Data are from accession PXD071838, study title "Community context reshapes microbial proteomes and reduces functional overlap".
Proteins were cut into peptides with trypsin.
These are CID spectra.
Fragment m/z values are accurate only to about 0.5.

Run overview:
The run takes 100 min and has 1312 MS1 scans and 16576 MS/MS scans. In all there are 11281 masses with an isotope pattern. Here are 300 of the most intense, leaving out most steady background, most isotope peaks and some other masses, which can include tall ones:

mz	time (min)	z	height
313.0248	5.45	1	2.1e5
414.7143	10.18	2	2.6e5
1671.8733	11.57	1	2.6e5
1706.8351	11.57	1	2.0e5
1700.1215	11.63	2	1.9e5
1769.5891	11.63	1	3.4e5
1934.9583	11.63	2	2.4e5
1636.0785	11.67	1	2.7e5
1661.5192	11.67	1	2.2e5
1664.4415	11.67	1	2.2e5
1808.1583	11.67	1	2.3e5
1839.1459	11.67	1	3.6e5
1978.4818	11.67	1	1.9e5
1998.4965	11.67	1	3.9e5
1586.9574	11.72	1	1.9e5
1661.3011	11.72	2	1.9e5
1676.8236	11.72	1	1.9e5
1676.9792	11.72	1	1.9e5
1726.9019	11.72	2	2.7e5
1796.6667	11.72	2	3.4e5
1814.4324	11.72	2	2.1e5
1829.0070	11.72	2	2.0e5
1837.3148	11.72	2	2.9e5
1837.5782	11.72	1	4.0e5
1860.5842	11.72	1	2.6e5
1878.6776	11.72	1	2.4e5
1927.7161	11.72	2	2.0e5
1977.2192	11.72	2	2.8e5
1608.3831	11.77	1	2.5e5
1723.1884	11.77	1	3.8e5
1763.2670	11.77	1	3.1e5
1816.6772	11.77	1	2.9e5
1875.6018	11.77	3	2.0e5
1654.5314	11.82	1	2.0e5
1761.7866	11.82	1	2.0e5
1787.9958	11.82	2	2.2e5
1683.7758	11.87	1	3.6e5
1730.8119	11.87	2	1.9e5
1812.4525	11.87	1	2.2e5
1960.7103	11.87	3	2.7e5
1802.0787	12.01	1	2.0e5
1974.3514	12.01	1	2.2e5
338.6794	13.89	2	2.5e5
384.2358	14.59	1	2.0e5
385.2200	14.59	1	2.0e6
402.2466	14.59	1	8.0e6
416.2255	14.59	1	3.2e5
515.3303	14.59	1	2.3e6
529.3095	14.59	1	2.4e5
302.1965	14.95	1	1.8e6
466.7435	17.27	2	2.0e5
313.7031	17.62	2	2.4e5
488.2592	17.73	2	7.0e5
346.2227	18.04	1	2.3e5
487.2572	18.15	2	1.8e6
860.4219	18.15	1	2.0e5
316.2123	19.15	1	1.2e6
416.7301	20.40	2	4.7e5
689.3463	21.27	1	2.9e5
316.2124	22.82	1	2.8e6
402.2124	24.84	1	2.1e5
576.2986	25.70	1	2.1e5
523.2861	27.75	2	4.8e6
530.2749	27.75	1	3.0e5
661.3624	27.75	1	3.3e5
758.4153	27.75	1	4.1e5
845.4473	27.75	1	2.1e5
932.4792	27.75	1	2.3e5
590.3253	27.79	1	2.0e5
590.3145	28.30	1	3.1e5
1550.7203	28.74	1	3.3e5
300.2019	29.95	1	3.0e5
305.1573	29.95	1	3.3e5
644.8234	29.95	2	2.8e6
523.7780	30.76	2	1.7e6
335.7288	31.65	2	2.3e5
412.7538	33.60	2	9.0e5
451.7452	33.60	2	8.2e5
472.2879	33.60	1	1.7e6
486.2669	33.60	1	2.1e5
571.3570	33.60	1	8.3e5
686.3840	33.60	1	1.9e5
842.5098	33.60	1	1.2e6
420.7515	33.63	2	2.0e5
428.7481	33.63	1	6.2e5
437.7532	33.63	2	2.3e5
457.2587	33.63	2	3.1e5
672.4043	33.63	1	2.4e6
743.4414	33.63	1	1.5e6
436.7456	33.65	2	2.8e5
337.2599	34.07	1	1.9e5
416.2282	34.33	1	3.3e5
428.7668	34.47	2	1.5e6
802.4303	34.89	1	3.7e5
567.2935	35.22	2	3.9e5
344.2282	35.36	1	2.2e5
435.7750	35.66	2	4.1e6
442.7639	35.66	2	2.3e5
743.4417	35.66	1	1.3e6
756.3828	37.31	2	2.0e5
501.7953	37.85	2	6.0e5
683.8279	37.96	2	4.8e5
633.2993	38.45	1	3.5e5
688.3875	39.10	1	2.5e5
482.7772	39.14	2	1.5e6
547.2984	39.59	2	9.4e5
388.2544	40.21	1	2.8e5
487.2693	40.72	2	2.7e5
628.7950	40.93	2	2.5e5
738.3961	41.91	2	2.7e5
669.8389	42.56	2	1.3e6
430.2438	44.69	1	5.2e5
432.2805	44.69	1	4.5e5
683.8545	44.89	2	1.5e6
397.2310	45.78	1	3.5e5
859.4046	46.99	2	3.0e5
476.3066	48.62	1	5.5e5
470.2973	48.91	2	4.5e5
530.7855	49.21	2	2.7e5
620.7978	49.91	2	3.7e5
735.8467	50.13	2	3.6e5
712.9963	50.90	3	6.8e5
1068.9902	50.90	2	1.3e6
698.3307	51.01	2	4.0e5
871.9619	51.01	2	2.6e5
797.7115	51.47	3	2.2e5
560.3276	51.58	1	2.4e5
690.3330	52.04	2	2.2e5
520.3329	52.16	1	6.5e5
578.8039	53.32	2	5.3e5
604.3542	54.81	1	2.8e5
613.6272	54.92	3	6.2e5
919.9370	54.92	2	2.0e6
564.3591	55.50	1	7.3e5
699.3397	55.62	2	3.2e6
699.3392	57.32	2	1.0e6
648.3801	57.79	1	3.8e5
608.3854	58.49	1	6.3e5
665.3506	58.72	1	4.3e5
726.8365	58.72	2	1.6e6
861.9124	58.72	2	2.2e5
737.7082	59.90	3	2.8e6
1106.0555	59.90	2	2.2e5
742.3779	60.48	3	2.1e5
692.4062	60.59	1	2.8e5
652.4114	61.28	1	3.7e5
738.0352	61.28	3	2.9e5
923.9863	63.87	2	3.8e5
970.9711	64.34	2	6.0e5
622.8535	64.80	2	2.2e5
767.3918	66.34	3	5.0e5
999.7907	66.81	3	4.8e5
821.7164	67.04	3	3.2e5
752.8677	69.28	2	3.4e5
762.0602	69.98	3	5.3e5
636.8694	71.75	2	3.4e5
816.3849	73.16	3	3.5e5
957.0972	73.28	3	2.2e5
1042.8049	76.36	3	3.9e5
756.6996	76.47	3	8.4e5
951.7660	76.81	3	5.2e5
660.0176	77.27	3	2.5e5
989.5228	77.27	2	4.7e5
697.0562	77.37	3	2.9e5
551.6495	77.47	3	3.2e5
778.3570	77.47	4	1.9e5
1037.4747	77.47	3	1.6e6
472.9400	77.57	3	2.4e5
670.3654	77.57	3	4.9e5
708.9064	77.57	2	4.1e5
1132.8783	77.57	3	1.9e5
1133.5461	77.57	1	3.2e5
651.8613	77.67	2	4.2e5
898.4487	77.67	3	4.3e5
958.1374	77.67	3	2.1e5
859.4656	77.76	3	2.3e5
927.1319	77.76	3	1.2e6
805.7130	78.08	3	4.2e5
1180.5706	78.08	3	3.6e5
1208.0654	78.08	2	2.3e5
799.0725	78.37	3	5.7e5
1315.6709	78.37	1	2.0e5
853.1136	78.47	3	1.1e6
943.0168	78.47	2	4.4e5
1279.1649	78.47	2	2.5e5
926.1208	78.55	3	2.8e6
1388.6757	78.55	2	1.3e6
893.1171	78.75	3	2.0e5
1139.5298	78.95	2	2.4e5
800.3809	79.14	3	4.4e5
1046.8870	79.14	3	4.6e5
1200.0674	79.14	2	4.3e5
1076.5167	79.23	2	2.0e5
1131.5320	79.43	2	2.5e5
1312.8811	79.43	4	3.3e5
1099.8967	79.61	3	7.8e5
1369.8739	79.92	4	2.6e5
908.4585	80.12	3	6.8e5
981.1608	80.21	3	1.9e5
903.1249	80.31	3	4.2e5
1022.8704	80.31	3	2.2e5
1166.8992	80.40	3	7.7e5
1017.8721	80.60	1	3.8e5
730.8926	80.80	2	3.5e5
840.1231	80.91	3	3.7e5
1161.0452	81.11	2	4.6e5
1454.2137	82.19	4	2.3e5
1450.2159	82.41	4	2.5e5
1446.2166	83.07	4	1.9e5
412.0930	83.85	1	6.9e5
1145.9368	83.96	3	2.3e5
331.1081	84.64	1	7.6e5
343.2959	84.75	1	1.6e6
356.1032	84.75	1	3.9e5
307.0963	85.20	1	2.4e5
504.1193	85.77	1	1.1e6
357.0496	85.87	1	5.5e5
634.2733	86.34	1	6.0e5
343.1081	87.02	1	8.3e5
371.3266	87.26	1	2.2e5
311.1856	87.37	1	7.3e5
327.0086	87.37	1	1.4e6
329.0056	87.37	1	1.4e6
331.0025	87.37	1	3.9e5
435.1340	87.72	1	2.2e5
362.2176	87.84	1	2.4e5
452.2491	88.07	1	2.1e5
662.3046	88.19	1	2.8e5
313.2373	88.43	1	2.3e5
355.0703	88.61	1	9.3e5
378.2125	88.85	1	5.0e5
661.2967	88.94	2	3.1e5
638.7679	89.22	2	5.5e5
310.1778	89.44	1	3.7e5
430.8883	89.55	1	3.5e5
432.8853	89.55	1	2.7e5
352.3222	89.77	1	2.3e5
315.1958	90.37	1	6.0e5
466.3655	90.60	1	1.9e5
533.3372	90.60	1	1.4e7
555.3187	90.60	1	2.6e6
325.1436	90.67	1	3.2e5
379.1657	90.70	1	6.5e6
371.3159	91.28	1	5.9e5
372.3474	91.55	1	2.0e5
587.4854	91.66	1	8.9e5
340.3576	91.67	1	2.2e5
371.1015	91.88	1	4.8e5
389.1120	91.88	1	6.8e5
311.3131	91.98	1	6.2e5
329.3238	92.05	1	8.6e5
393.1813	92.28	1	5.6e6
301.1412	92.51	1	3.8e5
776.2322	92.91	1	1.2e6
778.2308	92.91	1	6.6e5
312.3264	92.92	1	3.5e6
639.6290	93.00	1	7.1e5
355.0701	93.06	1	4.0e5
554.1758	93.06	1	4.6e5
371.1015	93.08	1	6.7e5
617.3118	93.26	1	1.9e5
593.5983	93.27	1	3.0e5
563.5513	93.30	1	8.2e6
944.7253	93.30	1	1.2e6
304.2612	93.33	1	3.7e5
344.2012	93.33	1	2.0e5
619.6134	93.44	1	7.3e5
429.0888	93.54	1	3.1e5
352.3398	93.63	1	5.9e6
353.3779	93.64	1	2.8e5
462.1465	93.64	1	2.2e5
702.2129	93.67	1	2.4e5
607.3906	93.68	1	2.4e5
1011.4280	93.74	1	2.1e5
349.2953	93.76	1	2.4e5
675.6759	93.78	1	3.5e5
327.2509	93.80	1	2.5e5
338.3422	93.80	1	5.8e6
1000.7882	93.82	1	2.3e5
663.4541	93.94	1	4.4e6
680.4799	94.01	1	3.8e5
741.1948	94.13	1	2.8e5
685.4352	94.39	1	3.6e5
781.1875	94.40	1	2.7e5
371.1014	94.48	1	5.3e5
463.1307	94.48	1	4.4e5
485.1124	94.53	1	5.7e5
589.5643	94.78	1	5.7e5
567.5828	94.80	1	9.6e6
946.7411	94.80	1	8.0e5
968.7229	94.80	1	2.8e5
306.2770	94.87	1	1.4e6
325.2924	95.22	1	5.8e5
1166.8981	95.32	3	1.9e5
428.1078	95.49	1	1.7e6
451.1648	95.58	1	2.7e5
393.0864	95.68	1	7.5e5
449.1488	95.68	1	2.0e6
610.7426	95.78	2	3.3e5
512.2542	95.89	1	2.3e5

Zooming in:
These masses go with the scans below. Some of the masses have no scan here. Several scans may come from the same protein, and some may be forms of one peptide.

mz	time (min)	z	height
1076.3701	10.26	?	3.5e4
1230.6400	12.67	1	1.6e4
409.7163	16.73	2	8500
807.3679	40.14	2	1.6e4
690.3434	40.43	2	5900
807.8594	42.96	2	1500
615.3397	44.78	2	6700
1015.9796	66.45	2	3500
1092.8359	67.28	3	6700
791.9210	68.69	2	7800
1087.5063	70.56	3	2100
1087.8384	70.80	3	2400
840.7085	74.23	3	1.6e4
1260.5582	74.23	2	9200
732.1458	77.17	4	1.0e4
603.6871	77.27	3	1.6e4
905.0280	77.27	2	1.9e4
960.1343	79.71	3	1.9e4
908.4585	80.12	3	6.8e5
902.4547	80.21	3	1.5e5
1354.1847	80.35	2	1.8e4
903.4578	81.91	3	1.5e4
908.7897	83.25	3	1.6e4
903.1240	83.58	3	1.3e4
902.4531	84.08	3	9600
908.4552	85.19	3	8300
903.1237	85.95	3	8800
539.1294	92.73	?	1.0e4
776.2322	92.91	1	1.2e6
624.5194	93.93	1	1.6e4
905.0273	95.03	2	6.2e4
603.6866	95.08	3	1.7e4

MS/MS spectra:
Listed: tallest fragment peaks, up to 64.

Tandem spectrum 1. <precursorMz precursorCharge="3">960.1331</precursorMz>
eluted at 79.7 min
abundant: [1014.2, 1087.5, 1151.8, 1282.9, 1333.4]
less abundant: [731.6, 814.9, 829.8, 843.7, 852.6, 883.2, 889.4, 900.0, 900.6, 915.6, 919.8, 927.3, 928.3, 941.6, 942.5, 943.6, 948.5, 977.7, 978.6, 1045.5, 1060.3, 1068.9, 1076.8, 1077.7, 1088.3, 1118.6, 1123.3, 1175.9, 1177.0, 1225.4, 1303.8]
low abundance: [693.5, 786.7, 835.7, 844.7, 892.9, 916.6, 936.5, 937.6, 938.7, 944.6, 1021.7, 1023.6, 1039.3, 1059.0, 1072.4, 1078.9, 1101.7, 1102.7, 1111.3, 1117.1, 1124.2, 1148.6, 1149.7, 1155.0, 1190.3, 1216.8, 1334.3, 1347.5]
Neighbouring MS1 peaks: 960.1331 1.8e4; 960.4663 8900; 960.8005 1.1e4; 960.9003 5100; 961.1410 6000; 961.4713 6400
Putative peptide: NVTDFGAFIDLGGADGLLHISEMSWGR
Conf.: 99%
Next best: nothing close
Protein: Small subunit ribosomal protein S1 (SAMN02745229_03722, A0A1M6EGE7, Butyrivibrio fibrisolvens)
Identified fragments: y16^2 (843.7) | y25^3 or b18^2 (889.4) | y17^2 (900.0) | y19^2 or b20^2 (1014.2) | y20^2 (1087.5) | y21^2 (1123.3) | y22^2 (1151.8) | y23^2 (1225.4) | y24^2 (1282.9) | y25^2 (1333.4)

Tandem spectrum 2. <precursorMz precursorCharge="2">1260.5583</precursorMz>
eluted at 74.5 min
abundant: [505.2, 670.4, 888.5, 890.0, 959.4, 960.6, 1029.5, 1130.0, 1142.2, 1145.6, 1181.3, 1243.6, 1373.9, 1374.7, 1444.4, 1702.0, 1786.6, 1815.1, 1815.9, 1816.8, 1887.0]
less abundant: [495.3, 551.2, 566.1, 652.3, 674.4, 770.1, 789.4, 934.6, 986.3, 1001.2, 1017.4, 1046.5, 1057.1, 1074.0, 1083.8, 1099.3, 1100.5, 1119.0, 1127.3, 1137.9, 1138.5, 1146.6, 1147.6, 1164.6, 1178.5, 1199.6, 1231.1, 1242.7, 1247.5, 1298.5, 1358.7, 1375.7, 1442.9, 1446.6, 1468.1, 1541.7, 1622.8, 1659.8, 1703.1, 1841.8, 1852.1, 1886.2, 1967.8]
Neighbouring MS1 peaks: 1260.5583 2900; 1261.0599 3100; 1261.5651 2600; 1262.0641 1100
Putative peptide: KEDDGEDVASVDIEQAIAEQTEE
Conf.: 99%
Next best: nothing close
Protein: Small subunit ribosomal protein S1 (SAMN02745229_03722, A0A1M6EGE7, Butyrivibrio fibrisolvens)
Identified fragments: b6 (674.4) | b7 (789.4) | b8 (888.5) | b9 (959.4) | b9 M+1 (960.6) | b10-NH3 (1029.5) | b10 (1046.5) | b11 (1145.6) | b11 M+1 (1146.6) | b12-H2O or y11-H2O (1242.7) | b12-NH3 or y11-NH3 (1243.6) | y12-NH3 (1358.7) | b13 (1373.9) | b13 M+1 (1374.7) | b16 (1702.0) | b16 M+1 (1703.1) | b17 (1815.1) | b17 M+1 (1815.9) | b18 (1886.2) | b18 M+1 (1887.0)

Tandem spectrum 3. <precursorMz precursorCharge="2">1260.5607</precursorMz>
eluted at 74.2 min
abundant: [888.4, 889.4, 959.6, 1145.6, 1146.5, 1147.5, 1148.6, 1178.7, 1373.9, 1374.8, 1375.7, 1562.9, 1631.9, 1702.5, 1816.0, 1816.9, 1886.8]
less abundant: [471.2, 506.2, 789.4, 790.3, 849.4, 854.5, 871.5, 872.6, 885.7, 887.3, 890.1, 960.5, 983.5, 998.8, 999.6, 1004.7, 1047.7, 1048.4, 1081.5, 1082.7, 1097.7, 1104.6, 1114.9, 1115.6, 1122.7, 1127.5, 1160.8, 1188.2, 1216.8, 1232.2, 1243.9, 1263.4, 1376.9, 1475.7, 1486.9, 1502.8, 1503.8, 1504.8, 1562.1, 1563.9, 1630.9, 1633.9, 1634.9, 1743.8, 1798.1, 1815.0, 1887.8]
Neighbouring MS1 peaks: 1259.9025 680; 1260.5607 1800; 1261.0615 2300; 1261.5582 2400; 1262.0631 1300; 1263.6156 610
The same precursor as scan 2 and at about the same time. Shared peaks include scan 2's b7, b8, b9, b11, b13 and b17.
Putative peptide: KEDDGEDVASVDIEQAIAEQTEE
Conf.: 90%
Next best: nothing close
Protein: Small subunit ribosomal protein S1 (SAMN02745229_03722, A0A1M6EGE7, Butyrivibrio fibrisolvens)
Identified fragments: b4-NH3 (471.2) | y4 (506.2) | b7 (789.4) | b8-NH3 (871.5) | b8-NH3 M+1 (872.6) | b8 (888.4) | b9 (959.6) | b9 M+1 (960.5) | b21^2 (1122.7) | b11-H2O (1127.5) | b11 (1145.6) | b11 M+1 (1146.5) | b13 (1373.9) | b13 M+1 (1374.8) | y12 (1375.7) | y12 M+1 (1376.9) | b14 (1502.8) | y14 (1562.1) | b15 (1630.9) | b17 (1815.0)

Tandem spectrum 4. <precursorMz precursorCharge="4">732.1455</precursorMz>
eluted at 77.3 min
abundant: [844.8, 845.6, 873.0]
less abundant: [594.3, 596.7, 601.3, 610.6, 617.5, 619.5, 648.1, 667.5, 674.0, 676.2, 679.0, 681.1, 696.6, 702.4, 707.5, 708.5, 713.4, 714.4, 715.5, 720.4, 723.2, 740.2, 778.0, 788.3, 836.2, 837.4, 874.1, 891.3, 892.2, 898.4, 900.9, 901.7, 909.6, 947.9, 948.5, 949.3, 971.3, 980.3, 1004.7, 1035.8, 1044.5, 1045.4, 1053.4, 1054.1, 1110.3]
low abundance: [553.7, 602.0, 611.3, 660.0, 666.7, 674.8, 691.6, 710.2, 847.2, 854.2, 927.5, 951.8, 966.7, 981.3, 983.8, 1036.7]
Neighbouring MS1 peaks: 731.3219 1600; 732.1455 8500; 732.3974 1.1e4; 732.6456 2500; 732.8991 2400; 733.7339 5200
Putative peptide: TIHTGEVVEGTIIDVKPDEAILNIGYK as its M+1 isotope
Conf.: 98%
Next best: nothing close
Protein: Small subunit ribosomal protein S1 (SAMN02745229_03722, A0A1M6EGE7, Butyrivibrio fibrisolvens)
Identified fragments: y5 (594.3) | b12^2 (619.5) | b13^2 (676.2) | y6 (707.5) | y6 M+1 (708.5) | b7-H2O (720.4) | b21^3 (740.2) | y14^2 (788.3) | y15^2 (844.8) | y16^2 (900.9) | b9-H2O (948.5) | b20^2 (1053.4)

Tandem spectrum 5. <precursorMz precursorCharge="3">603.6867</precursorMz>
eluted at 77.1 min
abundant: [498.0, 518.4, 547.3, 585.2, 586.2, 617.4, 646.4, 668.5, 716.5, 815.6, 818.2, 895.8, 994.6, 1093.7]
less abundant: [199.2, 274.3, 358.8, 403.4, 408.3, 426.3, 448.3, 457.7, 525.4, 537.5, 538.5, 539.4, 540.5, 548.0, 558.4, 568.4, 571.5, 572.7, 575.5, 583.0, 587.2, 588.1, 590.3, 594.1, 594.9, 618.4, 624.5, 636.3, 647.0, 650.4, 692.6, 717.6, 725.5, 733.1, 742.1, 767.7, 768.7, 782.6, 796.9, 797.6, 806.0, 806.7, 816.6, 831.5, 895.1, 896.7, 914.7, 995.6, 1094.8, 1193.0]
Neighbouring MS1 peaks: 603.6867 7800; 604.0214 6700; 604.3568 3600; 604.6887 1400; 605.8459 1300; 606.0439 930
Putative peptide: VVQVLEGGLVVVVDEVR
Conf.: 99%
Next best: nothing close
Protein: Small subunit ribosomal protein S1 (SAMN02745229_03722, A0A1M6EGE7, Butyrivibrio fibrisolvens)
Identified fragments: b2 (199.2) | y2 (274.3) | y6^2 (358.8) | y3 (403.4) | y7^2 or b4-H2O (408.3) | b4 (426.3) | b9^2 (448.3) | y8^2 (457.7) | b10^2 (498.0) | y4 (518.4) | b11-H2O^2 (538.5) | b5 (539.4) | b5 M+1 (540.5) | b11^2 (547.3) | y11^2 (571.5) | y5 (617.4) | y5 M+1 (618.4) | b13^2 (646.4) | b6-H2O (650.4) | b6 (668.5) | y13^2 (692.6) | y6 (716.5) | y6 M+1 (717.6) | b7 (725.5) | y14-H2O^2 (733.1) | y14^2 (742.1) | b15^2 (768.7) | b8 (782.6) | y15^2 (806.0) | y7 (815.6) | y7 M+1 (816.6) | b16^2 (818.2) | b9 (895.8) | b9 M+1 (896.7) | y8 (914.7) | b10 (994.6) | b10 M+1 (995.6) | b11 (1093.7) | b11 M+1 (1094.8)

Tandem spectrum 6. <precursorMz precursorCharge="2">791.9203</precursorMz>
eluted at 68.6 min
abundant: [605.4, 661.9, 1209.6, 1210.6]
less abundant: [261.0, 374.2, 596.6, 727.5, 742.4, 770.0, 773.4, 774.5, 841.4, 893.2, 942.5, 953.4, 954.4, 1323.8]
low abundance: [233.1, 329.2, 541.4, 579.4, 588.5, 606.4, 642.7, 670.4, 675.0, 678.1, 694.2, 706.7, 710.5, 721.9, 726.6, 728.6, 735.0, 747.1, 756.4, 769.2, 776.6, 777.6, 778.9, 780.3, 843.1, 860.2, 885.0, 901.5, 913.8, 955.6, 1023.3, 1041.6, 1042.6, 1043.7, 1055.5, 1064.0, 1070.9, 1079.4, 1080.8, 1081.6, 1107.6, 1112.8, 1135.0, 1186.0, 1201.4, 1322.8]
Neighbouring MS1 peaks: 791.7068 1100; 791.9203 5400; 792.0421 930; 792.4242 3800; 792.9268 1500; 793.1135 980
Putative peptide: IFIPASLVSDTYEK
Conf.: 99%
Next best: nothing close
Protein: Small subunit ribosomal protein S1 (SAMN02745229_03722, A0A1M6EGE7, Butyrivibrio fibrisolvens)
Identified fragments: a2 (233.1) | b2 (261.0) | b3 (374.2) | y11^2 (605.4) | y12^2 (661.9) | y6 or b7 (742.4) | y7 or b8 (841.4) | y9 (1041.6) | y11 (1209.6) | y11 M+1 (1210.6) | y12 (1322.8)

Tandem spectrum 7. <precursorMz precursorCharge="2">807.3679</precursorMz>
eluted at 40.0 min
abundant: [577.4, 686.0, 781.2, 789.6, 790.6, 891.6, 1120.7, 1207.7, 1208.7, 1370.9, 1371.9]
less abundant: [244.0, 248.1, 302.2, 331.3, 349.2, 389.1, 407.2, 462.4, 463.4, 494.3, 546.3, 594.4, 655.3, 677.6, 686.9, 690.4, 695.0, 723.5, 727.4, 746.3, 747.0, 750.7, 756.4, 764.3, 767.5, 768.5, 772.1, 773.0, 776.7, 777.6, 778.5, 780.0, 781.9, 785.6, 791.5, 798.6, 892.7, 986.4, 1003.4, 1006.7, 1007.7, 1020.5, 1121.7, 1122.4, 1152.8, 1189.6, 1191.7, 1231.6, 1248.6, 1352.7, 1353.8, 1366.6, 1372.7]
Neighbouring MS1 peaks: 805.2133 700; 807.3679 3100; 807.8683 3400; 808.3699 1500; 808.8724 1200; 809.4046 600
Putative peptide: NEYSNDNSLDLTTK
Conf.: 99%
Next best: nothing close
Protein: Small subunit ribosomal protein S1 (SAMN02745229_03722, A0A1M6EGE7, Butyrivibrio fibrisolvens)
Identified fragments: y2 (248.1) | y3-H2O (331.3) | y3 (349.2) | b3 (407.2) | y4 (462.4) | y4 M+1 (463.4) | b4 (494.3) | y5 (577.4) | y12^2 (686.0) | y6 (690.4) | y13^2 (750.7) | y7 (777.6) | y7 M+1 (778.5) | precursor-H2O^2 (798.6) | y8 (891.6) | y8 M+1 (892.7) | y9 (1006.7) | y9 M+1 (1007.7) | b9-NH3 (1020.5) | y10 (1120.7) | y10 M+1 (1121.7) | y11-H2O (1189.6) | y11 (1207.7) | y11 M+1 (1208.7) | b11-NH3 (1248.6) | y12-H2O (1352.7) | y12-H2O M+1 (1353.8) | b12 (1366.6) | y12 (1370.9) | y12 M+1 (1371.9)

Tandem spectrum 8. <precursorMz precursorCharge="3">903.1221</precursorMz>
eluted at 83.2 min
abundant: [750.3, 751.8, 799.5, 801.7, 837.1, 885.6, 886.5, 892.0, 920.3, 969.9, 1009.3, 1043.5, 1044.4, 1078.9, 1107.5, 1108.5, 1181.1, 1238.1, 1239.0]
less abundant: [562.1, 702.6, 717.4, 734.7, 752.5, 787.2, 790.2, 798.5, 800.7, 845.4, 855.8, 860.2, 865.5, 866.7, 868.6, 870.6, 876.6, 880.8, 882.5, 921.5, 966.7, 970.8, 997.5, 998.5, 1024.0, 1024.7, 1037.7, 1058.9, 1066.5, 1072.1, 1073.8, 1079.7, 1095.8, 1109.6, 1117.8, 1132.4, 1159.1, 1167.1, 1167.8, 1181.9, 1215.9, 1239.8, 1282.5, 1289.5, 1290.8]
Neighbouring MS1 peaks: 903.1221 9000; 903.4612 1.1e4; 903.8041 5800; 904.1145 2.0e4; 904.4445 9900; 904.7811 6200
Putative peptide: MTDFGAFVELESGIDALLHVSQISK
Conf.: 99%
Next best: nothing close
Protein: Small subunit ribosomal protein S1 (SAMN02745229_03722, A0A1M6EGE7, Butyrivibrio fibrisolvens)
Identified fragments: y5 (562.1) | y14^2 (734.7) | y7 (798.5) | y16^2 (855.8) | y17^2 (920.3) | y18^2 (969.9) | b19^2 (1024.0) | y9 (1024.7) | y19^2 (1043.5) | b20^2 (1073.8) | y20^2 (1078.9) | y10 (1095.8) | y21^2 (1107.5) | b22^2 or y22^2 (1181.1) | y23^2 or b23^2 (1238.1)

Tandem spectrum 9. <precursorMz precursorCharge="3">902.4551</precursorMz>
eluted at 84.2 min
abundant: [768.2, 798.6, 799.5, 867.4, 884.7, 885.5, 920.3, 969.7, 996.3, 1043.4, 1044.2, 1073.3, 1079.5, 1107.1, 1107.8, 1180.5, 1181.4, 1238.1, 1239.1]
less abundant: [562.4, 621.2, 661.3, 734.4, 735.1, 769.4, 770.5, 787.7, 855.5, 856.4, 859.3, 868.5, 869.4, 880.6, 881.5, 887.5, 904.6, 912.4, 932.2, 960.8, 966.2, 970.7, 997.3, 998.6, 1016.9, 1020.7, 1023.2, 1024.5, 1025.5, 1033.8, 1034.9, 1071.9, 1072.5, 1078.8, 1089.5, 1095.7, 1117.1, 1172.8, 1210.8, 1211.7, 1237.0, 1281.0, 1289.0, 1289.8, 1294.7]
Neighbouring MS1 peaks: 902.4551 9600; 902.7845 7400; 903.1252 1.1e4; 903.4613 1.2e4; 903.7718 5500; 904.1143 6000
Compared with scan 8, this peptide measures about 2.00 Da lighter. Recurring here: scan 8's y10, y14^2, y16^2, y17^2, y18^2, y19^2, y20^2 and y21^2.
Putative peptide: M(ox)T(-h2o)DFGAFVELESGIDALLHVSQISK
Conf.: 75%
Next best: M(ox)TD(-h2o)FGAFVELESGIDALLHVSQISK - 15%
Protein: Small subunit ribosomal protein S1 (SAMN02745229_03722, A0A1M6EGE7, Butyrivibrio fibrisolvens)
Identified fragments under the best match: y5 (562.4) | b6 (621.2) | y6 (661.3) | y14^2 (734.4) | b7 (768.2) | b7 M+1 (769.4) | y7 (798.6) | y16^2 (855.5) | b8 (867.4) | b8 M+1 (868.5) | y17^2 (920.3) | y18^2 (969.7) | b9 (996.3) | b9 M+1 (997.3) | b19^2 (1023.2) | y9 (1024.5) | y19^2 (1043.4) | b20^2 (1072.5) | y20^2 (1078.8) | y10 (1095.7) | y21^2 (1107.1) | y22^2 or b22^2 (1180.5) | y11 (1210.8) | y11 M+1 (1211.7) | y23^2 (1238.1)

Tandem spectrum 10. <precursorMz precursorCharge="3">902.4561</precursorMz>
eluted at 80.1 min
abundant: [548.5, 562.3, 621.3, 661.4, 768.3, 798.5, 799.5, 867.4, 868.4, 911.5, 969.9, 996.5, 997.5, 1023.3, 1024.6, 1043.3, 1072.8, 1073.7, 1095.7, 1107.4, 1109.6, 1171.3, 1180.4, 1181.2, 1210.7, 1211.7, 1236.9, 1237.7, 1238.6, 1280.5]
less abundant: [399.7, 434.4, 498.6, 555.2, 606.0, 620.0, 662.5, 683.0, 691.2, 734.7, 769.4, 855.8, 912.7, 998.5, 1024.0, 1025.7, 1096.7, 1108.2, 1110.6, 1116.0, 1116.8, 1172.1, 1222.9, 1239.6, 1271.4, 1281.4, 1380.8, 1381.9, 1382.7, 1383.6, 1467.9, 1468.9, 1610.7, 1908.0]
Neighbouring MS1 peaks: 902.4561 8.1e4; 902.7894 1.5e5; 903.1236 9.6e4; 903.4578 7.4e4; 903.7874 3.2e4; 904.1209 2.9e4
Against scan 8, this peptide measures about 2.00 Da lighter. Shared peaks include scan 8's y7, y9, y10, y14^2, y16^2, y18^2, y19^2 and y21^2.
Putative peptide: M(ox)T(-h2o)DFGAFVELESGIDALLHVSQISK
Conf.: 70%
Next best: M(ox)TD(-h2o)FGAFVELESGIDALLHVSQISK - 15%; something unlisted - 15%
Protein: Small subunit ribosomal protein S1 (SAMN02745229_03722, A0A1M6EGE7, Butyrivibrio fibrisolvens)
Identified fragments under the best match: y7^2 (399.7) | b8^2 (434.4) | y10^2 (548.5) | y5 (562.3) | y11^2 (606.0) | b11^2 (620.0) | b6 (621.3) | y6 (661.4) | b13-H2O^2 (683.0) | y13^2 (691.2) | y14^2 (734.7) | b7 (768.3) | b7 M+1 (769.4) | y7 (798.5) | y7 M+1 (799.5) | y16^2 (855.8) | b8 (867.4) | b8 M+1 (868.4) | y8 (911.5) | y8 M+1 (912.7) | y18^2 (969.9) | b9 (996.5) | b9 M+1 (997.5) | b19^2 (1023.3) | y9 (1024.6) | y9 M+1 (1025.7) | y19^2 (1043.3) | b20^2 (1072.8) | y10 (1095.7) | y10 M+1 (1096.7) | y21^2 (1107.4) | b10 (1109.6) | b10 M+1 (1110.6) | b21^2 (1116.0) | b22-H2O^2 (1171.3) | b22^2 (1180.4) | y11 (1210.7) | y11 M+1 (1211.7) | b23^2 (1236.9) | b11 (1238.6) | b11 M+1 (1239.6) | b24-H2O^2 or y24-NH3^2 (1271.4) | b24^2 (1280.5) | y13 (1380.8) | y13 M+1 (1381.9) | b13 (1382.7) | b13 M+1 (1383.6) | y14 (1467.9) | y14 M+1 (1468.9) | b15 (1610.7) | b18 (1908.0)

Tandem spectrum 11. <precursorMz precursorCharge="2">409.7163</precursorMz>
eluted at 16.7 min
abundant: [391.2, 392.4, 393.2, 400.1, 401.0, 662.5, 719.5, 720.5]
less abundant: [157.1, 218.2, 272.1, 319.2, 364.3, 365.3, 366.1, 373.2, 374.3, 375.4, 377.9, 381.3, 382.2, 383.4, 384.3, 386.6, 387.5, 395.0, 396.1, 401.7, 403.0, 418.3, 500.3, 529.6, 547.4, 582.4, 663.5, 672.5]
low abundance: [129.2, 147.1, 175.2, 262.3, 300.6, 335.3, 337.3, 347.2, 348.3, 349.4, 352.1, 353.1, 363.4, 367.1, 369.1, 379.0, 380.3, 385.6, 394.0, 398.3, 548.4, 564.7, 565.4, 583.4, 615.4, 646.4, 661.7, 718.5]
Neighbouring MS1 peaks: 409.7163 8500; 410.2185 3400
Putative peptide: VGDEVTAK
Conf.: 99%
Next best: nothing close
Protein: Small subunit ribosomal protein S1 (SAMN02745229_03722, A0A1M6EGE7, Butyrivibrio fibrisolvens)
Identified fragments: y1 (147.1) | b2 (157.1) | y2 (218.2) | b3 (272.1) | y3 (319.2) | precursor-H2O^2 (401.0) | y4 (418.3) | b5 (500.3) | y5 (547.4) | y5 M+1 (548.4) | y6 (662.5) | y6 M+1 (663.5) | b7 (672.5) | y7 (719.5) | y7 M+1 (720.5)

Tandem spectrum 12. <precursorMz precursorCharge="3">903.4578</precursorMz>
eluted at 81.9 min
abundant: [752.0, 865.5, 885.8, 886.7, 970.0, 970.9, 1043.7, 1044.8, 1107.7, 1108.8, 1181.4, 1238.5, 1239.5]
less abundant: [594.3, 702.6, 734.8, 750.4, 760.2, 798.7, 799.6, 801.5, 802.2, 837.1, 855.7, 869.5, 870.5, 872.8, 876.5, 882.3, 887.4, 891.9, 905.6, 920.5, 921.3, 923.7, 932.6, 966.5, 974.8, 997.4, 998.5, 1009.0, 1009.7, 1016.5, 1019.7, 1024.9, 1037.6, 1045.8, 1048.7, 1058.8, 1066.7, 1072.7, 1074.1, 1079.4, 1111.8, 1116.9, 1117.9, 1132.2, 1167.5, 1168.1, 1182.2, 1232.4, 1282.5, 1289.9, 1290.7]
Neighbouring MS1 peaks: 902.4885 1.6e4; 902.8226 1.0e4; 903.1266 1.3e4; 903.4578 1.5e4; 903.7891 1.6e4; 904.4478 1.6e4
Compared with scan 8, the neutral mass is about 1.01 Da heavier. Recurring here: that scan's y17^2, y18^2, y19^2, y20^2 and y21^2.
Putative peptide: MTDFGAFVELESGIDALLHVSQ(deam)ISK
Conf.: 55%
Next best: something unlisted - 45%
Protein: Small subunit ribosomal protein S1 (SAMN02745229_03722, A0A1M6EGE7, Butyrivibrio fibrisolvens), if the peptide is right
Identified fragments: y15^2 or y7 (799.6) | b8 (869.5) | y17^2 (920.5) | y18^2 (970.0) | y19^2 (1043.7) | y20^2 (1079.4) | y21^2 (1107.7) | y22^2 or b22^2 (1181.4) | y23^2 or b23^2 (1238.5)

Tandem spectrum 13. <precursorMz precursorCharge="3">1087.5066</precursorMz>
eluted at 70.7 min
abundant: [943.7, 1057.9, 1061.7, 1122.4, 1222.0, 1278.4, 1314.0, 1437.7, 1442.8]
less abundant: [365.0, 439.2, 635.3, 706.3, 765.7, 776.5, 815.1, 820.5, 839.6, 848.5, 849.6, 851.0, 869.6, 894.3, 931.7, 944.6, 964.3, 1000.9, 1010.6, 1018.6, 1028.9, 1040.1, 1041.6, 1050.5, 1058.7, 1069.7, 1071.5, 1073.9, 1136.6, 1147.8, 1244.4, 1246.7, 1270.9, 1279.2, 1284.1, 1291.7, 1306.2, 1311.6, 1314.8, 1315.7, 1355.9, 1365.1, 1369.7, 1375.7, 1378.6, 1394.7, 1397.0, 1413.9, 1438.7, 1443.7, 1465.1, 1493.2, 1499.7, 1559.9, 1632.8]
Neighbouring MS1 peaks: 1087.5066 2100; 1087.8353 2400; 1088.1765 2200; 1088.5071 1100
Putative peptide: AMLAPEKKEDDGEDVASVDIEQAIAEQTEE
Conf.: 90%
Next best: nothing close
Protein: Small subunit ribosomal protein S1 (SAMN02745229_03722, A0A1M6EGE7, Butyrivibrio fibrisolvens)
Identified fragments: y5 (635.3) | y6 (706.3) | b14^2 (765.7) | b15^2 or b23^3 (815.1) | b8 (869.6) | b17^2 (894.3) | b18^2 (943.7) | y9 (1018.6) | b20^2 (1057.9) | b21^2 (1122.4) | b23^2 (1222.0) | b24^2 (1278.4) | b25^2 (1314.0) | y12 (1375.7) | b26^2 (1378.6) | y26^2 (1437.7) | b28^2 (1493.2) | y15 (1632.8)

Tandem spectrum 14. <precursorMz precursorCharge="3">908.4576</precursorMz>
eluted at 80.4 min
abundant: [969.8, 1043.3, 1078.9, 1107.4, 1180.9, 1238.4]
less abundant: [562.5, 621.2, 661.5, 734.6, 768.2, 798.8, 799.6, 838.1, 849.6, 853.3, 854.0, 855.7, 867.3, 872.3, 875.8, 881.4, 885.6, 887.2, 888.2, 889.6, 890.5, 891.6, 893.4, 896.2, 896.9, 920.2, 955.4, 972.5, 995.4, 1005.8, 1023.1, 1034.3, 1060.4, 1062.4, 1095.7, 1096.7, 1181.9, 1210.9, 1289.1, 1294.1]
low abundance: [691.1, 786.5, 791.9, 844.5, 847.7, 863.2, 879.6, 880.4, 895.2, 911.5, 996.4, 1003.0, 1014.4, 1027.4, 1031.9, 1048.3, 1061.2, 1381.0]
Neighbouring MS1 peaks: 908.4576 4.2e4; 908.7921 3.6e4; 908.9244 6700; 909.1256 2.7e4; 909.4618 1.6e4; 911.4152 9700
Relative to scan 8, this peptide measures about 16.01 Da heavier. Recurring here: that scan's y10, y14^2, y16^2, y17^2, y18^2, y19^2, y20^2 and y21^2.
Putative peptide: M(ox)TDFGAFVELESGIDALLHVSQISK
Conf.: 99%
Next best: nothing close
Protein: Small subunit ribosomal protein S1 (SAMN02745229_03722, A0A1M6EGE7, Butyrivibrio fibrisolvens)
Identified fragments: y5 (562.5) | b6-H2O (621.2) | y6 (661.5) | y13^2 (691.1) | y14^2 (734.6) | b7-H2O (768.2) | y15^2 (798.8) | y16^2 (855.7) | b8-H2O (867.3) | y8 (911.5) | y17^2 (920.2) | y18^2 (969.8) | b9 (1014.4) | y19-H2O^2 (1034.3) | y19^2 (1043.3) | y20^2 (1078.9) | y10 (1095.7) | y10 M+1 (1096.7) | y21^2 (1107.4) | y22^2 (1180.9) | y11 (1210.9) | y23^2 (1238.4) | b24^2 or y24^2 (1289.1)

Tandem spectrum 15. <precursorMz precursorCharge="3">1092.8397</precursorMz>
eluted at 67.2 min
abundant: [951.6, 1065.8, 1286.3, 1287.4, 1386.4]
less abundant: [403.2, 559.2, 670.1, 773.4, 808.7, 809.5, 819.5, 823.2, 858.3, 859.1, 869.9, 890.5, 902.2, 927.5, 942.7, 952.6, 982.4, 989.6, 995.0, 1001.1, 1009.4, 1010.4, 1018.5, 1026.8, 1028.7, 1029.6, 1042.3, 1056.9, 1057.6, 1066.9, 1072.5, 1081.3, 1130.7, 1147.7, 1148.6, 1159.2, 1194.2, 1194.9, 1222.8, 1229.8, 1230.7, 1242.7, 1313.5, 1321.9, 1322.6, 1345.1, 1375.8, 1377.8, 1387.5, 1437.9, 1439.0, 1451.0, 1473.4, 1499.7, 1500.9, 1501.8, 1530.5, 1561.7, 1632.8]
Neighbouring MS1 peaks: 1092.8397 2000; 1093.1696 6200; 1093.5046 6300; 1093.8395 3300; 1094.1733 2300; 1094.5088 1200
Relative to scan 13, this peptide measures about 16.00 Da heavier. Shared peaks include scan 13's y9, y12, y15 and y26^2. Shifted by that mass, divided by the ion's charge: scan 13's b14^2 to 773.4, b17^2 to 902.2, b18^2 to 951.6, b20^2 to 1065.8, b23^2 to 1229.8.
Putative peptide: AM(ox)LAPEKKEDDGEDVASVDIEQAIAEQTEE
Conf.: 99%
Next best: nothing close
Protein: Small subunit ribosomal protein S1 (SAMN02745229_03722, A0A1M6EGE7, Butyrivibrio fibrisolvens)
Identified fragments: b4 (403.2) | b14^2 (773.4) | y7 (819.5) | b15^2 (823.2) | y8 (890.5) | b17^2 (902.2) | b18-H2O^2 (942.7) | b18^2 (951.6) | b19^2 (1009.4) | y9 (1018.5) | b20^2 (1065.8) | y10 (1147.7) | y10 M+1 (1148.6) | b22^2 (1194.2) | b23^2 (1229.8) | y11-H2O (1242.7) | b24^2 (1286.3) | b25^2 (1321.9) | y12 (1375.8) | b26^2 (1386.4) | y26^2 (1437.9) | y27^2 (1473.4) | b28^2 (1500.9) | y14 (1561.7) | y15 (1632.8)

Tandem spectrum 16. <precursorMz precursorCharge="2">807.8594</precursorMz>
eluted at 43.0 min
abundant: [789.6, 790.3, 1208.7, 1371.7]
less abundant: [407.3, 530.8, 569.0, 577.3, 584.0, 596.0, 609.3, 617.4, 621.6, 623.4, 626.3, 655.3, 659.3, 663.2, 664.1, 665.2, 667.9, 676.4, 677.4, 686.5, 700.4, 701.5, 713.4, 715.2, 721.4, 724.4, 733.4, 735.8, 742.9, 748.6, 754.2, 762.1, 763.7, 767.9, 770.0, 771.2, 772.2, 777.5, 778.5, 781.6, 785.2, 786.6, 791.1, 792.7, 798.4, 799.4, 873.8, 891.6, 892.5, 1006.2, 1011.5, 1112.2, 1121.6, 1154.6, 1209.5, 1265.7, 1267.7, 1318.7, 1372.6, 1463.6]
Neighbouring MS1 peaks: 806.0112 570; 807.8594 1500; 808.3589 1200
Against scan 7, the neutral mass is about 0.98 Da heavier. Shared peaks include scan 7's b3, y5, y7, y8 and y12^2.
Putative peptide: NEYSN(deam)DNSLDLTTK
Conf.: 90%
Next best: NEYSNDN(deam)SLDLTTK - 5%
Protein: Small subunit ribosomal protein S1 (SAMN02745229_03722, A0A1M6EGE7, Butyrivibrio fibrisolvens)
Identified fragments under the best match: b3 (407.3) | y5 (577.3) | b5 (609.3) | y12^2 (686.5) | b6 (724.4) | y7 (777.5) | y8 (891.6) | y10 (1121.6) | y11 (1208.7) | y11 M+1 (1209.5) | y12 (1371.7) | y12 M+1 (1372.6)

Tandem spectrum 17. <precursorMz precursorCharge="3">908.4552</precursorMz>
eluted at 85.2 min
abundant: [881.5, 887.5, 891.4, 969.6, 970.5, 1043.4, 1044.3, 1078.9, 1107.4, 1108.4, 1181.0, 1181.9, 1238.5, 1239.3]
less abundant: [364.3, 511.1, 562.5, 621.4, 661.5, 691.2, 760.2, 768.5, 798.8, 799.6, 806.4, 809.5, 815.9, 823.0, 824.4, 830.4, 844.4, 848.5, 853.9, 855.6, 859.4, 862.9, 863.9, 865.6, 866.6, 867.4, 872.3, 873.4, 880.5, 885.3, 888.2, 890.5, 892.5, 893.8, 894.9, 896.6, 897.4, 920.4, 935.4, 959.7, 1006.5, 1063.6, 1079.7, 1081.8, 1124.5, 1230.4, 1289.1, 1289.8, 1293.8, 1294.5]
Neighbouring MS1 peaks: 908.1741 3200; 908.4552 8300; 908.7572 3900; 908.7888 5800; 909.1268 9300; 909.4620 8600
The same precursor as scan 14, but 5 min later. Shared peaks include that scan's y16^2, y17^2, y18^2, y19^2, y20^2, y21^2, y22^2 and y23^2.
Putative peptide: M(ox)TDFGAFVELESGIDALLHVSQISK
Conf.: 99%
Next best: nothing close
Protein: Small subunit ribosomal protein S1 (SAMN02745229_03722, A0A1M6EGE7, Butyrivibrio fibrisolvens)
Identified fragments: b3 (364.3) | b4 (511.1) | y5 (562.5) | y6 (661.5) | y13^2 (691.2) | y15^2 or y7 (798.8) | y16^2 (855.6) | b8-H2O (867.4) | b8 (885.3) | y17^2 (920.4) | y18^2 (969.6) | y19^2 (1043.4) | y20^2 (1078.9) | y21^2 (1107.4) | y22^2 (1181.0) | y23^2 (1238.5) | b24^2 or y24^2 (1289.1)

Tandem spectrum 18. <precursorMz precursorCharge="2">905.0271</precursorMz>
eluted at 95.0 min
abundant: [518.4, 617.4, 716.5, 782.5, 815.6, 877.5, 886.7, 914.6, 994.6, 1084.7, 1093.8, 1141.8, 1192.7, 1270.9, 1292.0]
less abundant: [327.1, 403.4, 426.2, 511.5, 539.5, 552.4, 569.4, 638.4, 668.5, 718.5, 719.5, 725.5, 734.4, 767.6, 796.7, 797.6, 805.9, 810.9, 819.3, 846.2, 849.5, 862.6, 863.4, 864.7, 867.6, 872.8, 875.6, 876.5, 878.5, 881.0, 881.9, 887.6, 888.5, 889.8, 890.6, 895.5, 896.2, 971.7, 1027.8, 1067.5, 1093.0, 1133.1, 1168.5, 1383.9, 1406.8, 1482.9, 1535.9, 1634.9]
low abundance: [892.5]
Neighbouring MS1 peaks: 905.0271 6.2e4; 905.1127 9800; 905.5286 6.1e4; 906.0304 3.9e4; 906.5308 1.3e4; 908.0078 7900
Same neutral mass as scan 5, at another charge, but 18 min later. Recurring here: that scan's b10, b11, y3, y4, y5, y6, y7 and y8.
Putative peptide: VVQVLEGGLVVVVDEVR
Conf.: 99%
Next best: nothing close
Protein: Small subunit ribosomal protein S1 (SAMN02745229_03722, A0A1M6EGE7, Butyrivibrio fibrisolvens)
Identified fragments: y3 (403.4) | b4 (426.2) | a5 (511.5) | y4 (518.4) | b5 (539.5) | y5 (617.4) | b6 (668.5) | y6 (716.5) | b7 (725.5) | b8 (782.5) | y7 (815.6) | b9-H2O (877.5) | b9-H2O M+1 (878.5) | b9 (895.5) | precursor-H2O^2 (896.2) | y8 (914.6) | b10 (994.6) | y9 (1027.8) | y10 (1084.7) | b11 (1093.8) | y11 (1141.8) | b12 (1192.7) | y12 (1270.9) | b13 (1292.0) | y13 (1383.9) | b14 (1406.8) | y14 (1482.9) | b15 (1535.9) | b16 (1634.9)

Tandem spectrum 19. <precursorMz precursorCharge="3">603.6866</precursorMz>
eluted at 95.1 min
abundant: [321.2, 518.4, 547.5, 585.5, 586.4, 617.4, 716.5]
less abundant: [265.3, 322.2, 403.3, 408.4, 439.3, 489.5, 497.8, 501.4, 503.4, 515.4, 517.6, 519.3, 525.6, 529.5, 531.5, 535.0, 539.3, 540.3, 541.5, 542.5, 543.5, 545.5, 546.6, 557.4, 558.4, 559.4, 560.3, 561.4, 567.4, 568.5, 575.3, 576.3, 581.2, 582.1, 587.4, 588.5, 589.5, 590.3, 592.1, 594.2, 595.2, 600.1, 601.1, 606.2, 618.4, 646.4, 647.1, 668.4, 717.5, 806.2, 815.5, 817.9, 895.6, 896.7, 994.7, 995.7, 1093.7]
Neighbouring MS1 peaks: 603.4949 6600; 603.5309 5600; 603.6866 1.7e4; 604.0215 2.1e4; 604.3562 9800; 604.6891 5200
Same precursor as scan 5, but 18 min later. The peaks in common include that scan's b11^2, b13^2, y3, y4, y5, y6, y7 and y15^2.
Putative peptide: VVQVLEGGLVVVVDEVR
Conf.: 99%
Next best: nothing close
Protein: Small subunit ribosomal protein S1 (SAMN02745229_03722, A0A1M6EGE7, Butyrivibrio fibrisolvens)
Identified fragments: y3 (403.3) | b9-H2O^2 (439.3) | b10^2 (497.8) | y4 (518.4) | y4 M+1 (519.3) | b5 (539.3) | b11^2 (547.5) | y5 (617.4) | y5 M+1 (618.4) | b13^2 (646.4) | b6 (668.4) | y6 (716.5) | y6 M+1 (717.5) | y15^2 (806.2) | y7 (815.5) | b9 (895.6) | b9 M+1 (896.7) | b10 (994.7) | b10 M+1 (995.7) | b11 (1093.7)

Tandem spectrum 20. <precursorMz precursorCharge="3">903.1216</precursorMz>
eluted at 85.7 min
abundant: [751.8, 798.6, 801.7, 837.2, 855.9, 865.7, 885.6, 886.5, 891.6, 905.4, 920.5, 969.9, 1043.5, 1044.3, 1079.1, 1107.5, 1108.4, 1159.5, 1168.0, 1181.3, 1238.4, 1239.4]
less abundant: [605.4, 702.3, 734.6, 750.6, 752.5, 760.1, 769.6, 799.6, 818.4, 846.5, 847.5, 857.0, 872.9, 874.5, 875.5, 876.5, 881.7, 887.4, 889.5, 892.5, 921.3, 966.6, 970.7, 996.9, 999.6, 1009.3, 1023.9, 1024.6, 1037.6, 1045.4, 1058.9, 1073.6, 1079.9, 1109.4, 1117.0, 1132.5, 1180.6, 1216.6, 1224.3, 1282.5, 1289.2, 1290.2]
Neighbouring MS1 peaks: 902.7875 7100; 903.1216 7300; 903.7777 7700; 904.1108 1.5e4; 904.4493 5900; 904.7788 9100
The same precursor as scan 8, but 3 min later. Shared peaks include that scan's b20^2, y7, y9, y14^2, y18^2, y19^2 and y21^2.
Putative peptide: MTDFGAFVELESGIDALLHVSQISK
Conf.: 99%
Next best: nothing close
Protein: Small subunit ribosomal protein S1 (SAMN02745229_03722, A0A1M6EGE7, Butyrivibrio fibrisolvens)
Identified fragments: y14^2 (734.6) | y7 (798.6) | y18^2 (969.9) | y9 (1024.6) | y19^2 (1043.5) | b20^2 (1073.6) | y21^2 (1107.5) | b21^2 (1117.0) | y22^2 (1180.6) | b22^2 (1181.3) | y23^2 (1238.4)

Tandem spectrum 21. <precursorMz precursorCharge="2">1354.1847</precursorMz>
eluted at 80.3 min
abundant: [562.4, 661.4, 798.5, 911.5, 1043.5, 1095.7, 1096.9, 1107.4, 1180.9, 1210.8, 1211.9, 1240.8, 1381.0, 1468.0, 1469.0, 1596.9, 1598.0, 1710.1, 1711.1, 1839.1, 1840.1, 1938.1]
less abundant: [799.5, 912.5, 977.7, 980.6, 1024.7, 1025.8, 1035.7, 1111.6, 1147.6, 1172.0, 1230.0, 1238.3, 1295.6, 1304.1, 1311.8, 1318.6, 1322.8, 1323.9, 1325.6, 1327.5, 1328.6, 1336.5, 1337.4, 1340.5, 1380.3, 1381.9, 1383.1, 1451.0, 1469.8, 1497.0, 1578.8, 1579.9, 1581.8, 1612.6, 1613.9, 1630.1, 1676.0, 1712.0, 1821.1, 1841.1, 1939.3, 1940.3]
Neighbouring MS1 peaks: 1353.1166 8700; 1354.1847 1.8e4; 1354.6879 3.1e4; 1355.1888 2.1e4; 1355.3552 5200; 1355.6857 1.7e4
The same neutral mass as scan 8, in a different charge state, but 3 min earlier. The peaks in common include scan 8's y5, y7, y9, y10 and y21^2.
Putative peptide: MTDFGAFVELESGIDALLHVSQISK
Conf.: 99%
Next best: nothing close
Protein: Small subunit ribosomal protein S1 (SAMN02745229_03722, A0A1M6EGE7, Butyrivibrio fibrisolvens)
Identified fragments: y5 (562.4) | y6 (661.4) | y7 (798.5) | y7 M+1 (799.5) | y8 (911.5) | y8 M+1 (912.5) | b9-H2O (980.6) | y9 (1024.7) | y9 M+1 (1025.8) | y10 (1095.7) | y10 M+1 (1096.9) | y21^2 (1107.4) | b10 (1111.6) | y22^2 (1180.9) | y11 (1210.8) | y11 M+1 (1211.9) | b11 (1240.8) | b12 (1327.5) | b12 M+1 (1328.6) | y13 (1381.0) | y13 M+1 (1381.9) | y14 (1468.0) | y14 M+1 (1469.0) | y15-NH3 (1579.9) | y15 (1596.9) | y15 M+1 (1598.0) | b15 (1612.6) | y16 (1710.1) | y16 M+1 (1711.1) | y17-H2O (1821.1) | y17 (1839.1) | y17 M+1 (1840.1) | y18 (1938.1)

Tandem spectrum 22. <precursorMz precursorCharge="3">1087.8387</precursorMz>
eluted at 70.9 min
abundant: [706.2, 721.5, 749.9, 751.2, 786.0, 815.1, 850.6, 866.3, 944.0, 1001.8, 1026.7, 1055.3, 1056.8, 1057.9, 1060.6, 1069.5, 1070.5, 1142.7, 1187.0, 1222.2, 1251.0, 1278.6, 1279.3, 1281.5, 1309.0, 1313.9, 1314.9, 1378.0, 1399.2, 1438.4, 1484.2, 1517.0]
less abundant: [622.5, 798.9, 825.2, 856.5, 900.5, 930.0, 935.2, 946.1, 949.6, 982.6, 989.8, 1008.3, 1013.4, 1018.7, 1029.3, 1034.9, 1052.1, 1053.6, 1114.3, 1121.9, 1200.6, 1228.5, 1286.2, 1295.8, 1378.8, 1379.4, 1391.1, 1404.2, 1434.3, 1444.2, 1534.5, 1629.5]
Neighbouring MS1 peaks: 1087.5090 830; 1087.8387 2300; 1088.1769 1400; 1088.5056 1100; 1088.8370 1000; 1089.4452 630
Putative peptide: not identified

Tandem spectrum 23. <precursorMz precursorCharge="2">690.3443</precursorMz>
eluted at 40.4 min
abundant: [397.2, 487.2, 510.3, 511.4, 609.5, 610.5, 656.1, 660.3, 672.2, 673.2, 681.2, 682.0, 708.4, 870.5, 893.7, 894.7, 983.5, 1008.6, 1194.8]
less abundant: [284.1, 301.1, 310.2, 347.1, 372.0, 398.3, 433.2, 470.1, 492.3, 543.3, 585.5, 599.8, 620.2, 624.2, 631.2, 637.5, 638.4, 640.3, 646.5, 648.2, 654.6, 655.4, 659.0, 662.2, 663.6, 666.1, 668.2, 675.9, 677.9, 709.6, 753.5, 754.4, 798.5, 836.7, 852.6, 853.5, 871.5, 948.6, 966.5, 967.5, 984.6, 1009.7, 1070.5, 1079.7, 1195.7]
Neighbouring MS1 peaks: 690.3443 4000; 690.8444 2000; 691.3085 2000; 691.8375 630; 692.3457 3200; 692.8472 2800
Putative peptide: ANDADGQVVLSYK
Conf.: 99%
Next best: nothing close
Protein: Small subunit ribosomal protein S1 (SAMN02745229_03722, A0A1M6EGE7, Butyrivibrio fibrisolvens)
Identified fragments: b3-NH3 (284.1) | b3 (301.1) | y2 (310.2) | b4 (372.0) | y3 (397.2) | y3 M+1 (398.3) | b5-NH3 (470.1) | b5 (487.2) | y4-H2O (492.3) | y4 (510.3) | y4 M+1 (511.4) | y5 (609.5) | y5 M+1 (610.5) | b7 (672.2) | precursor-H2O^2 (681.2) | y6 (708.4) | y6 M+1 (709.6) | b8-NH3 (754.4) | y7 (836.7) | b9-NH3 (853.5) | b9 (870.5) | b9 M+1 (871.5) | y8 (893.7) | y8 M+1 (894.7) | b10-NH3 (966.5) | b10-NH3 M+1 (967.5) | b10 (983.5) | b10 M+1 (984.6) | y9 (1008.6) | y9 M+1 (1009.7) | b11 (1070.5) | y10 (1079.7) | y11 (1194.8) | y11 M+1 (1195.7)

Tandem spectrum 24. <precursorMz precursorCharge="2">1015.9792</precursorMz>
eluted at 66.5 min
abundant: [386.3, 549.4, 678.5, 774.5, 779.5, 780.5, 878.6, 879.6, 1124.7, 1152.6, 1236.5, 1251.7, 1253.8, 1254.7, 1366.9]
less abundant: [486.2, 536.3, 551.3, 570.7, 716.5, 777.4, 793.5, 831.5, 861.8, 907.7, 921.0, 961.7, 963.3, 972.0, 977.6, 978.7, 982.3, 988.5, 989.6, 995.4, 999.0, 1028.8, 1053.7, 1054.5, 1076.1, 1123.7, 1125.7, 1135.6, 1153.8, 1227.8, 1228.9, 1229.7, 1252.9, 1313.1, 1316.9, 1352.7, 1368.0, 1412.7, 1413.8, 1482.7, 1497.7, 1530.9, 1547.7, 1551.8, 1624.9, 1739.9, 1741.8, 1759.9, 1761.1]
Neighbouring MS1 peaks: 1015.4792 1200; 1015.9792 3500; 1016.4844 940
Putative peptide: YQDQEIEFVVTEYNPR as its M+1 isotope
Conf.: 95%
Next best: nothing close
Protein: Small subunit ribosomal protein S1 (SAMN02745229_03722, A0A1M6EGE7, Butyrivibrio fibrisolvens)
Identified fragments: y3 (386.3) | y4 (549.4) | y5 (678.5) | b6 (777.4) | y6 (779.5) | y6 M+1 (780.5) | y7 (878.6) | y7 M+1 (879.6) | y8 (977.6) | b8 (1053.7) | y9 (1124.7) | y9 M+1 (1125.7) | b9-NH3 (1135.6) | b9 (1152.6) | b9 M+1 (1153.8) | b10 (1251.7) | b10 M+1 (1252.9) | y10 (1253.8) | y10 M+1 (1254.7) | b11 (1352.7) | y11 (1366.9) | y11 M+1 (1368.0) | b14-NH3 (1741.8)

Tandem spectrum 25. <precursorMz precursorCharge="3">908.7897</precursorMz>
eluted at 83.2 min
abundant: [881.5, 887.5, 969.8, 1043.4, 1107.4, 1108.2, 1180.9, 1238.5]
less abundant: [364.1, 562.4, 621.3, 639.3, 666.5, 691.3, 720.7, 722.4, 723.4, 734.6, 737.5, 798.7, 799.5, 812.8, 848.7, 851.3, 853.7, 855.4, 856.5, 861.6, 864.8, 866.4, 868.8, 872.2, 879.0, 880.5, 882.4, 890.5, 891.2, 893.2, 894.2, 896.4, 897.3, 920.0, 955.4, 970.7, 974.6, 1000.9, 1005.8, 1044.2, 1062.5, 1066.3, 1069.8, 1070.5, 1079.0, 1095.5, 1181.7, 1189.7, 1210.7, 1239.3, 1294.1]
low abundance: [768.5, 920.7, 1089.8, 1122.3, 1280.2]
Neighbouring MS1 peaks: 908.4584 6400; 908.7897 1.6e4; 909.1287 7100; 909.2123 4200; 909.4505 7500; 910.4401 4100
Putative peptide: M(ox)TDFGAFVELESGIDALLHVSQISK as its M+1 isotope
Conf.: 75%
Next best: something unlisted - 25%
Protein: Small subunit ribosomal protein S1 (SAMN02745229_03722, A0A1M6EGE7, Butyrivibrio fibrisolvens), if the peptide is right
Identified fragments: b3 (364.1) | y5 (562.4) | b6-H2O (621.3) | b6 (639.3) | y13^2 (691.3) | y14^2 (734.6) | y15^2 or y7 (798.7) | y16^2 (855.4) | y17^2 (920.0) | y18^2 (969.8) | y19^2 (1043.4) | y20^2 (1079.0) | y10 (1095.5) | y21^2 (1107.4) | y22^2 (1180.9) | y11 (1210.7) | y23^2 or b11-H2O (1238.5)

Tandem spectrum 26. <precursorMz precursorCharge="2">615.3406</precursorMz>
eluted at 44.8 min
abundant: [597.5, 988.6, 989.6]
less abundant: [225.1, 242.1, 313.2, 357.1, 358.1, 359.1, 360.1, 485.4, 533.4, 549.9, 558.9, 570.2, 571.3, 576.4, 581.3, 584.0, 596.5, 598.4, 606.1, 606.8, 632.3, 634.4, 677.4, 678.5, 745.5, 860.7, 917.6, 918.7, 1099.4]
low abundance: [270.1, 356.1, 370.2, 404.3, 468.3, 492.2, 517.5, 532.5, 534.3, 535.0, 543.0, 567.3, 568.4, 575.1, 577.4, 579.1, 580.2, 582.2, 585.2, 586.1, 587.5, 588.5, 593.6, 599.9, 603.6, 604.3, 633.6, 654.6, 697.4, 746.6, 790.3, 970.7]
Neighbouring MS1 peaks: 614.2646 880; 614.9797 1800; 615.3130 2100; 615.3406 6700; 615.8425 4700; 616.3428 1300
Putative peptide: IQAGDIVEGTVK
Conf.: 99%
Next best: nothing close
Protein: Small subunit ribosomal protein S1 (SAMN02745229_03722, A0A1M6EGE7, Butyrivibrio fibrisolvens)
Identified fragments: b2-NH3 (225.1) | b2 (242.1) | b3 (313.2) | b4 (370.2) | y4 (404.3) | b5-NH3 (468.3) | b5 (485.4) | y5 (533.4) | y11-H2O^2 (549.9) | y11^2 (558.9) | b6-NH3 (581.3) | y6 (632.3) | b7 (697.4) | y7 (745.5) | y7 M+1 (746.6) | y9 (917.6) | y9 M+1 (918.7) | y10-H2O (970.7) | y10 (988.6) | y10 M+1 (989.6)

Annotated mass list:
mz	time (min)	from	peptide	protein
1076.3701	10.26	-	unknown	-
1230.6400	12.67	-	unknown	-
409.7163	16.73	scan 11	VGDEVTAK	Small subunit ribosomal protein S1 (A0A1M6EGE7)
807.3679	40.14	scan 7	NEYSNDNSLDLTTK	Small subunit ribosomal protein S1 (A0A1M6EGE7)
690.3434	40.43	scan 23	ANDADGQVVLSYK	Small subunit ribosomal protein S1 (A0A1M6EGE7)
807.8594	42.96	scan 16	NEYSN(deam)DNSLDLTTK (site uncertain)	Small subunit ribosomal protein S1 (A0A1M6EGE7)
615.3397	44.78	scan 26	IQAGDIVEGTVK	Small subunit ribosomal protein S1 (A0A1M6EGE7)
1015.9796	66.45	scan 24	YQDQEIEFVVTEYNPR as its M+1 isotope	Small subunit ribosomal protein S1 (A0A1M6EGE7)
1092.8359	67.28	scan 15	AM(ox)LAPEKKEDDGEDVASVDIEQAIAEQTEE	Small subunit ribosomal protein S1 (A0A1M6EGE7)
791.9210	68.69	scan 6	IFIPASLVSDTYEK	Small subunit ribosomal protein S1 (A0A1M6EGE7)
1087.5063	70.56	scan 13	AMLAPEKKEDDGEDVASVDIEQAIAEQTEE	Small subunit ribosomal protein S1 (A0A1M6EGE7)
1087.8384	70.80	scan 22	unknown	-
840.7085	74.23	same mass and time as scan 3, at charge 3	KEDDGEDVASVDIEQAIAEQTEE	Small subunit ribosomal protein S1 (A0A1M6EGE7)
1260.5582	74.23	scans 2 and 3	KEDDGEDVASVDIEQAIAEQTEE	Small subunit ribosomal protein S1 (A0A1M6EGE7)
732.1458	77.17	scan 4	TIHTGEVVEGTIIDVKPDEAILNIGYK as its M+1 isotope	Small subunit ribosomal protein S1 (A0A1M6EGE7)
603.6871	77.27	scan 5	VVQVLEGGLVVVVDEVR	Small subunit ribosomal protein S1 (A0A1M6EGE7)
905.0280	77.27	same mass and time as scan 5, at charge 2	VVQVLEGGLVVVVDEVR	Small subunit ribosomal protein S1 (A0A1M6EGE7)
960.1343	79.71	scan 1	NVTDFGAFIDLGGADGLLHISEMSWGR	Small subunit ribosomal protein S1 (A0A1M6EGE7)
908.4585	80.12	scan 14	M(ox)TDFGAFVELESGIDALLHVSQISK	Small subunit ribosomal protein S1 (A0A1M6EGE7)
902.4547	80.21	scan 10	M(ox)T(-h2o)DFGAFVELESGIDALLHVSQISK (site uncertain)	Small subunit ribosomal protein S1 (A0A1M6EGE7)
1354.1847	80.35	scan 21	MTDFGAFVELESGIDALLHVSQISK	Small subunit ribosomal protein S1 (A0A1M6EGE7)
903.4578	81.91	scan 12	MTDFGAFVELESGIDALLHVSQ(deam)ISK (uncertain)	Small subunit ribosomal protein S1 (A0A1M6EGE7), if the peptide is right
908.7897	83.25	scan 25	M(ox)TDFGAFVELESGIDALLHVSQISK as its M+1 isotope (uncertain)	Small subunit ribosomal protein S1 (A0A1M6EGE7), if the peptide is right
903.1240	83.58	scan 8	MTDFGAFVELESGIDALLHVSQISK	Small subunit ribosomal protein S1 (A0A1M6EGE7)
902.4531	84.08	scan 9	M(ox)T(-h2o)DFGAFVELESGIDALLHVSQISK (site uncertain)	Small subunit ribosomal protein S1 (A0A1M6EGE7)
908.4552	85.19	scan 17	M(ox)TDFGAFVELESGIDALLHVSQISK	Small subunit ribosomal protein S1 (A0A1M6EGE7)
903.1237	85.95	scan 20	MTDFGAFVELESGIDALLHVSQISK	Small subunit ribosomal protein S1 (A0A1M6EGE7)
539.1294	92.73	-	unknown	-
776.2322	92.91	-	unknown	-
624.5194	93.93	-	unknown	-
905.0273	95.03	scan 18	VVQVLEGGLVVVVDEVR	Small subunit ribosomal protein S1 (A0A1M6EGE7)
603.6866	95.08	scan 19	VVQVLEGGLVVVVDEVR	Small subunit ribosomal protein S1 (A0A1M6EGE7)

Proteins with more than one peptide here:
- Scans 1, 2, 3, 4, 5, 6, 7, 8, 9, 10, 11, 13, 14, 15, 16, 17, 18, 19, 20, 21, 23, 24 and 26: 12 peptides of Small subunit ribosomal protein S1 (SAMN02745229_03722, A0A1M6EGE7, Butyrivibrio fibrisolvens). These scans cover residues 18-44, 52-65, 79-91, 116-146, 151-166, 193-231, 289-313, 325-332 and 349-378 of its 378 residues. Scans 12 and 25 may belong here too.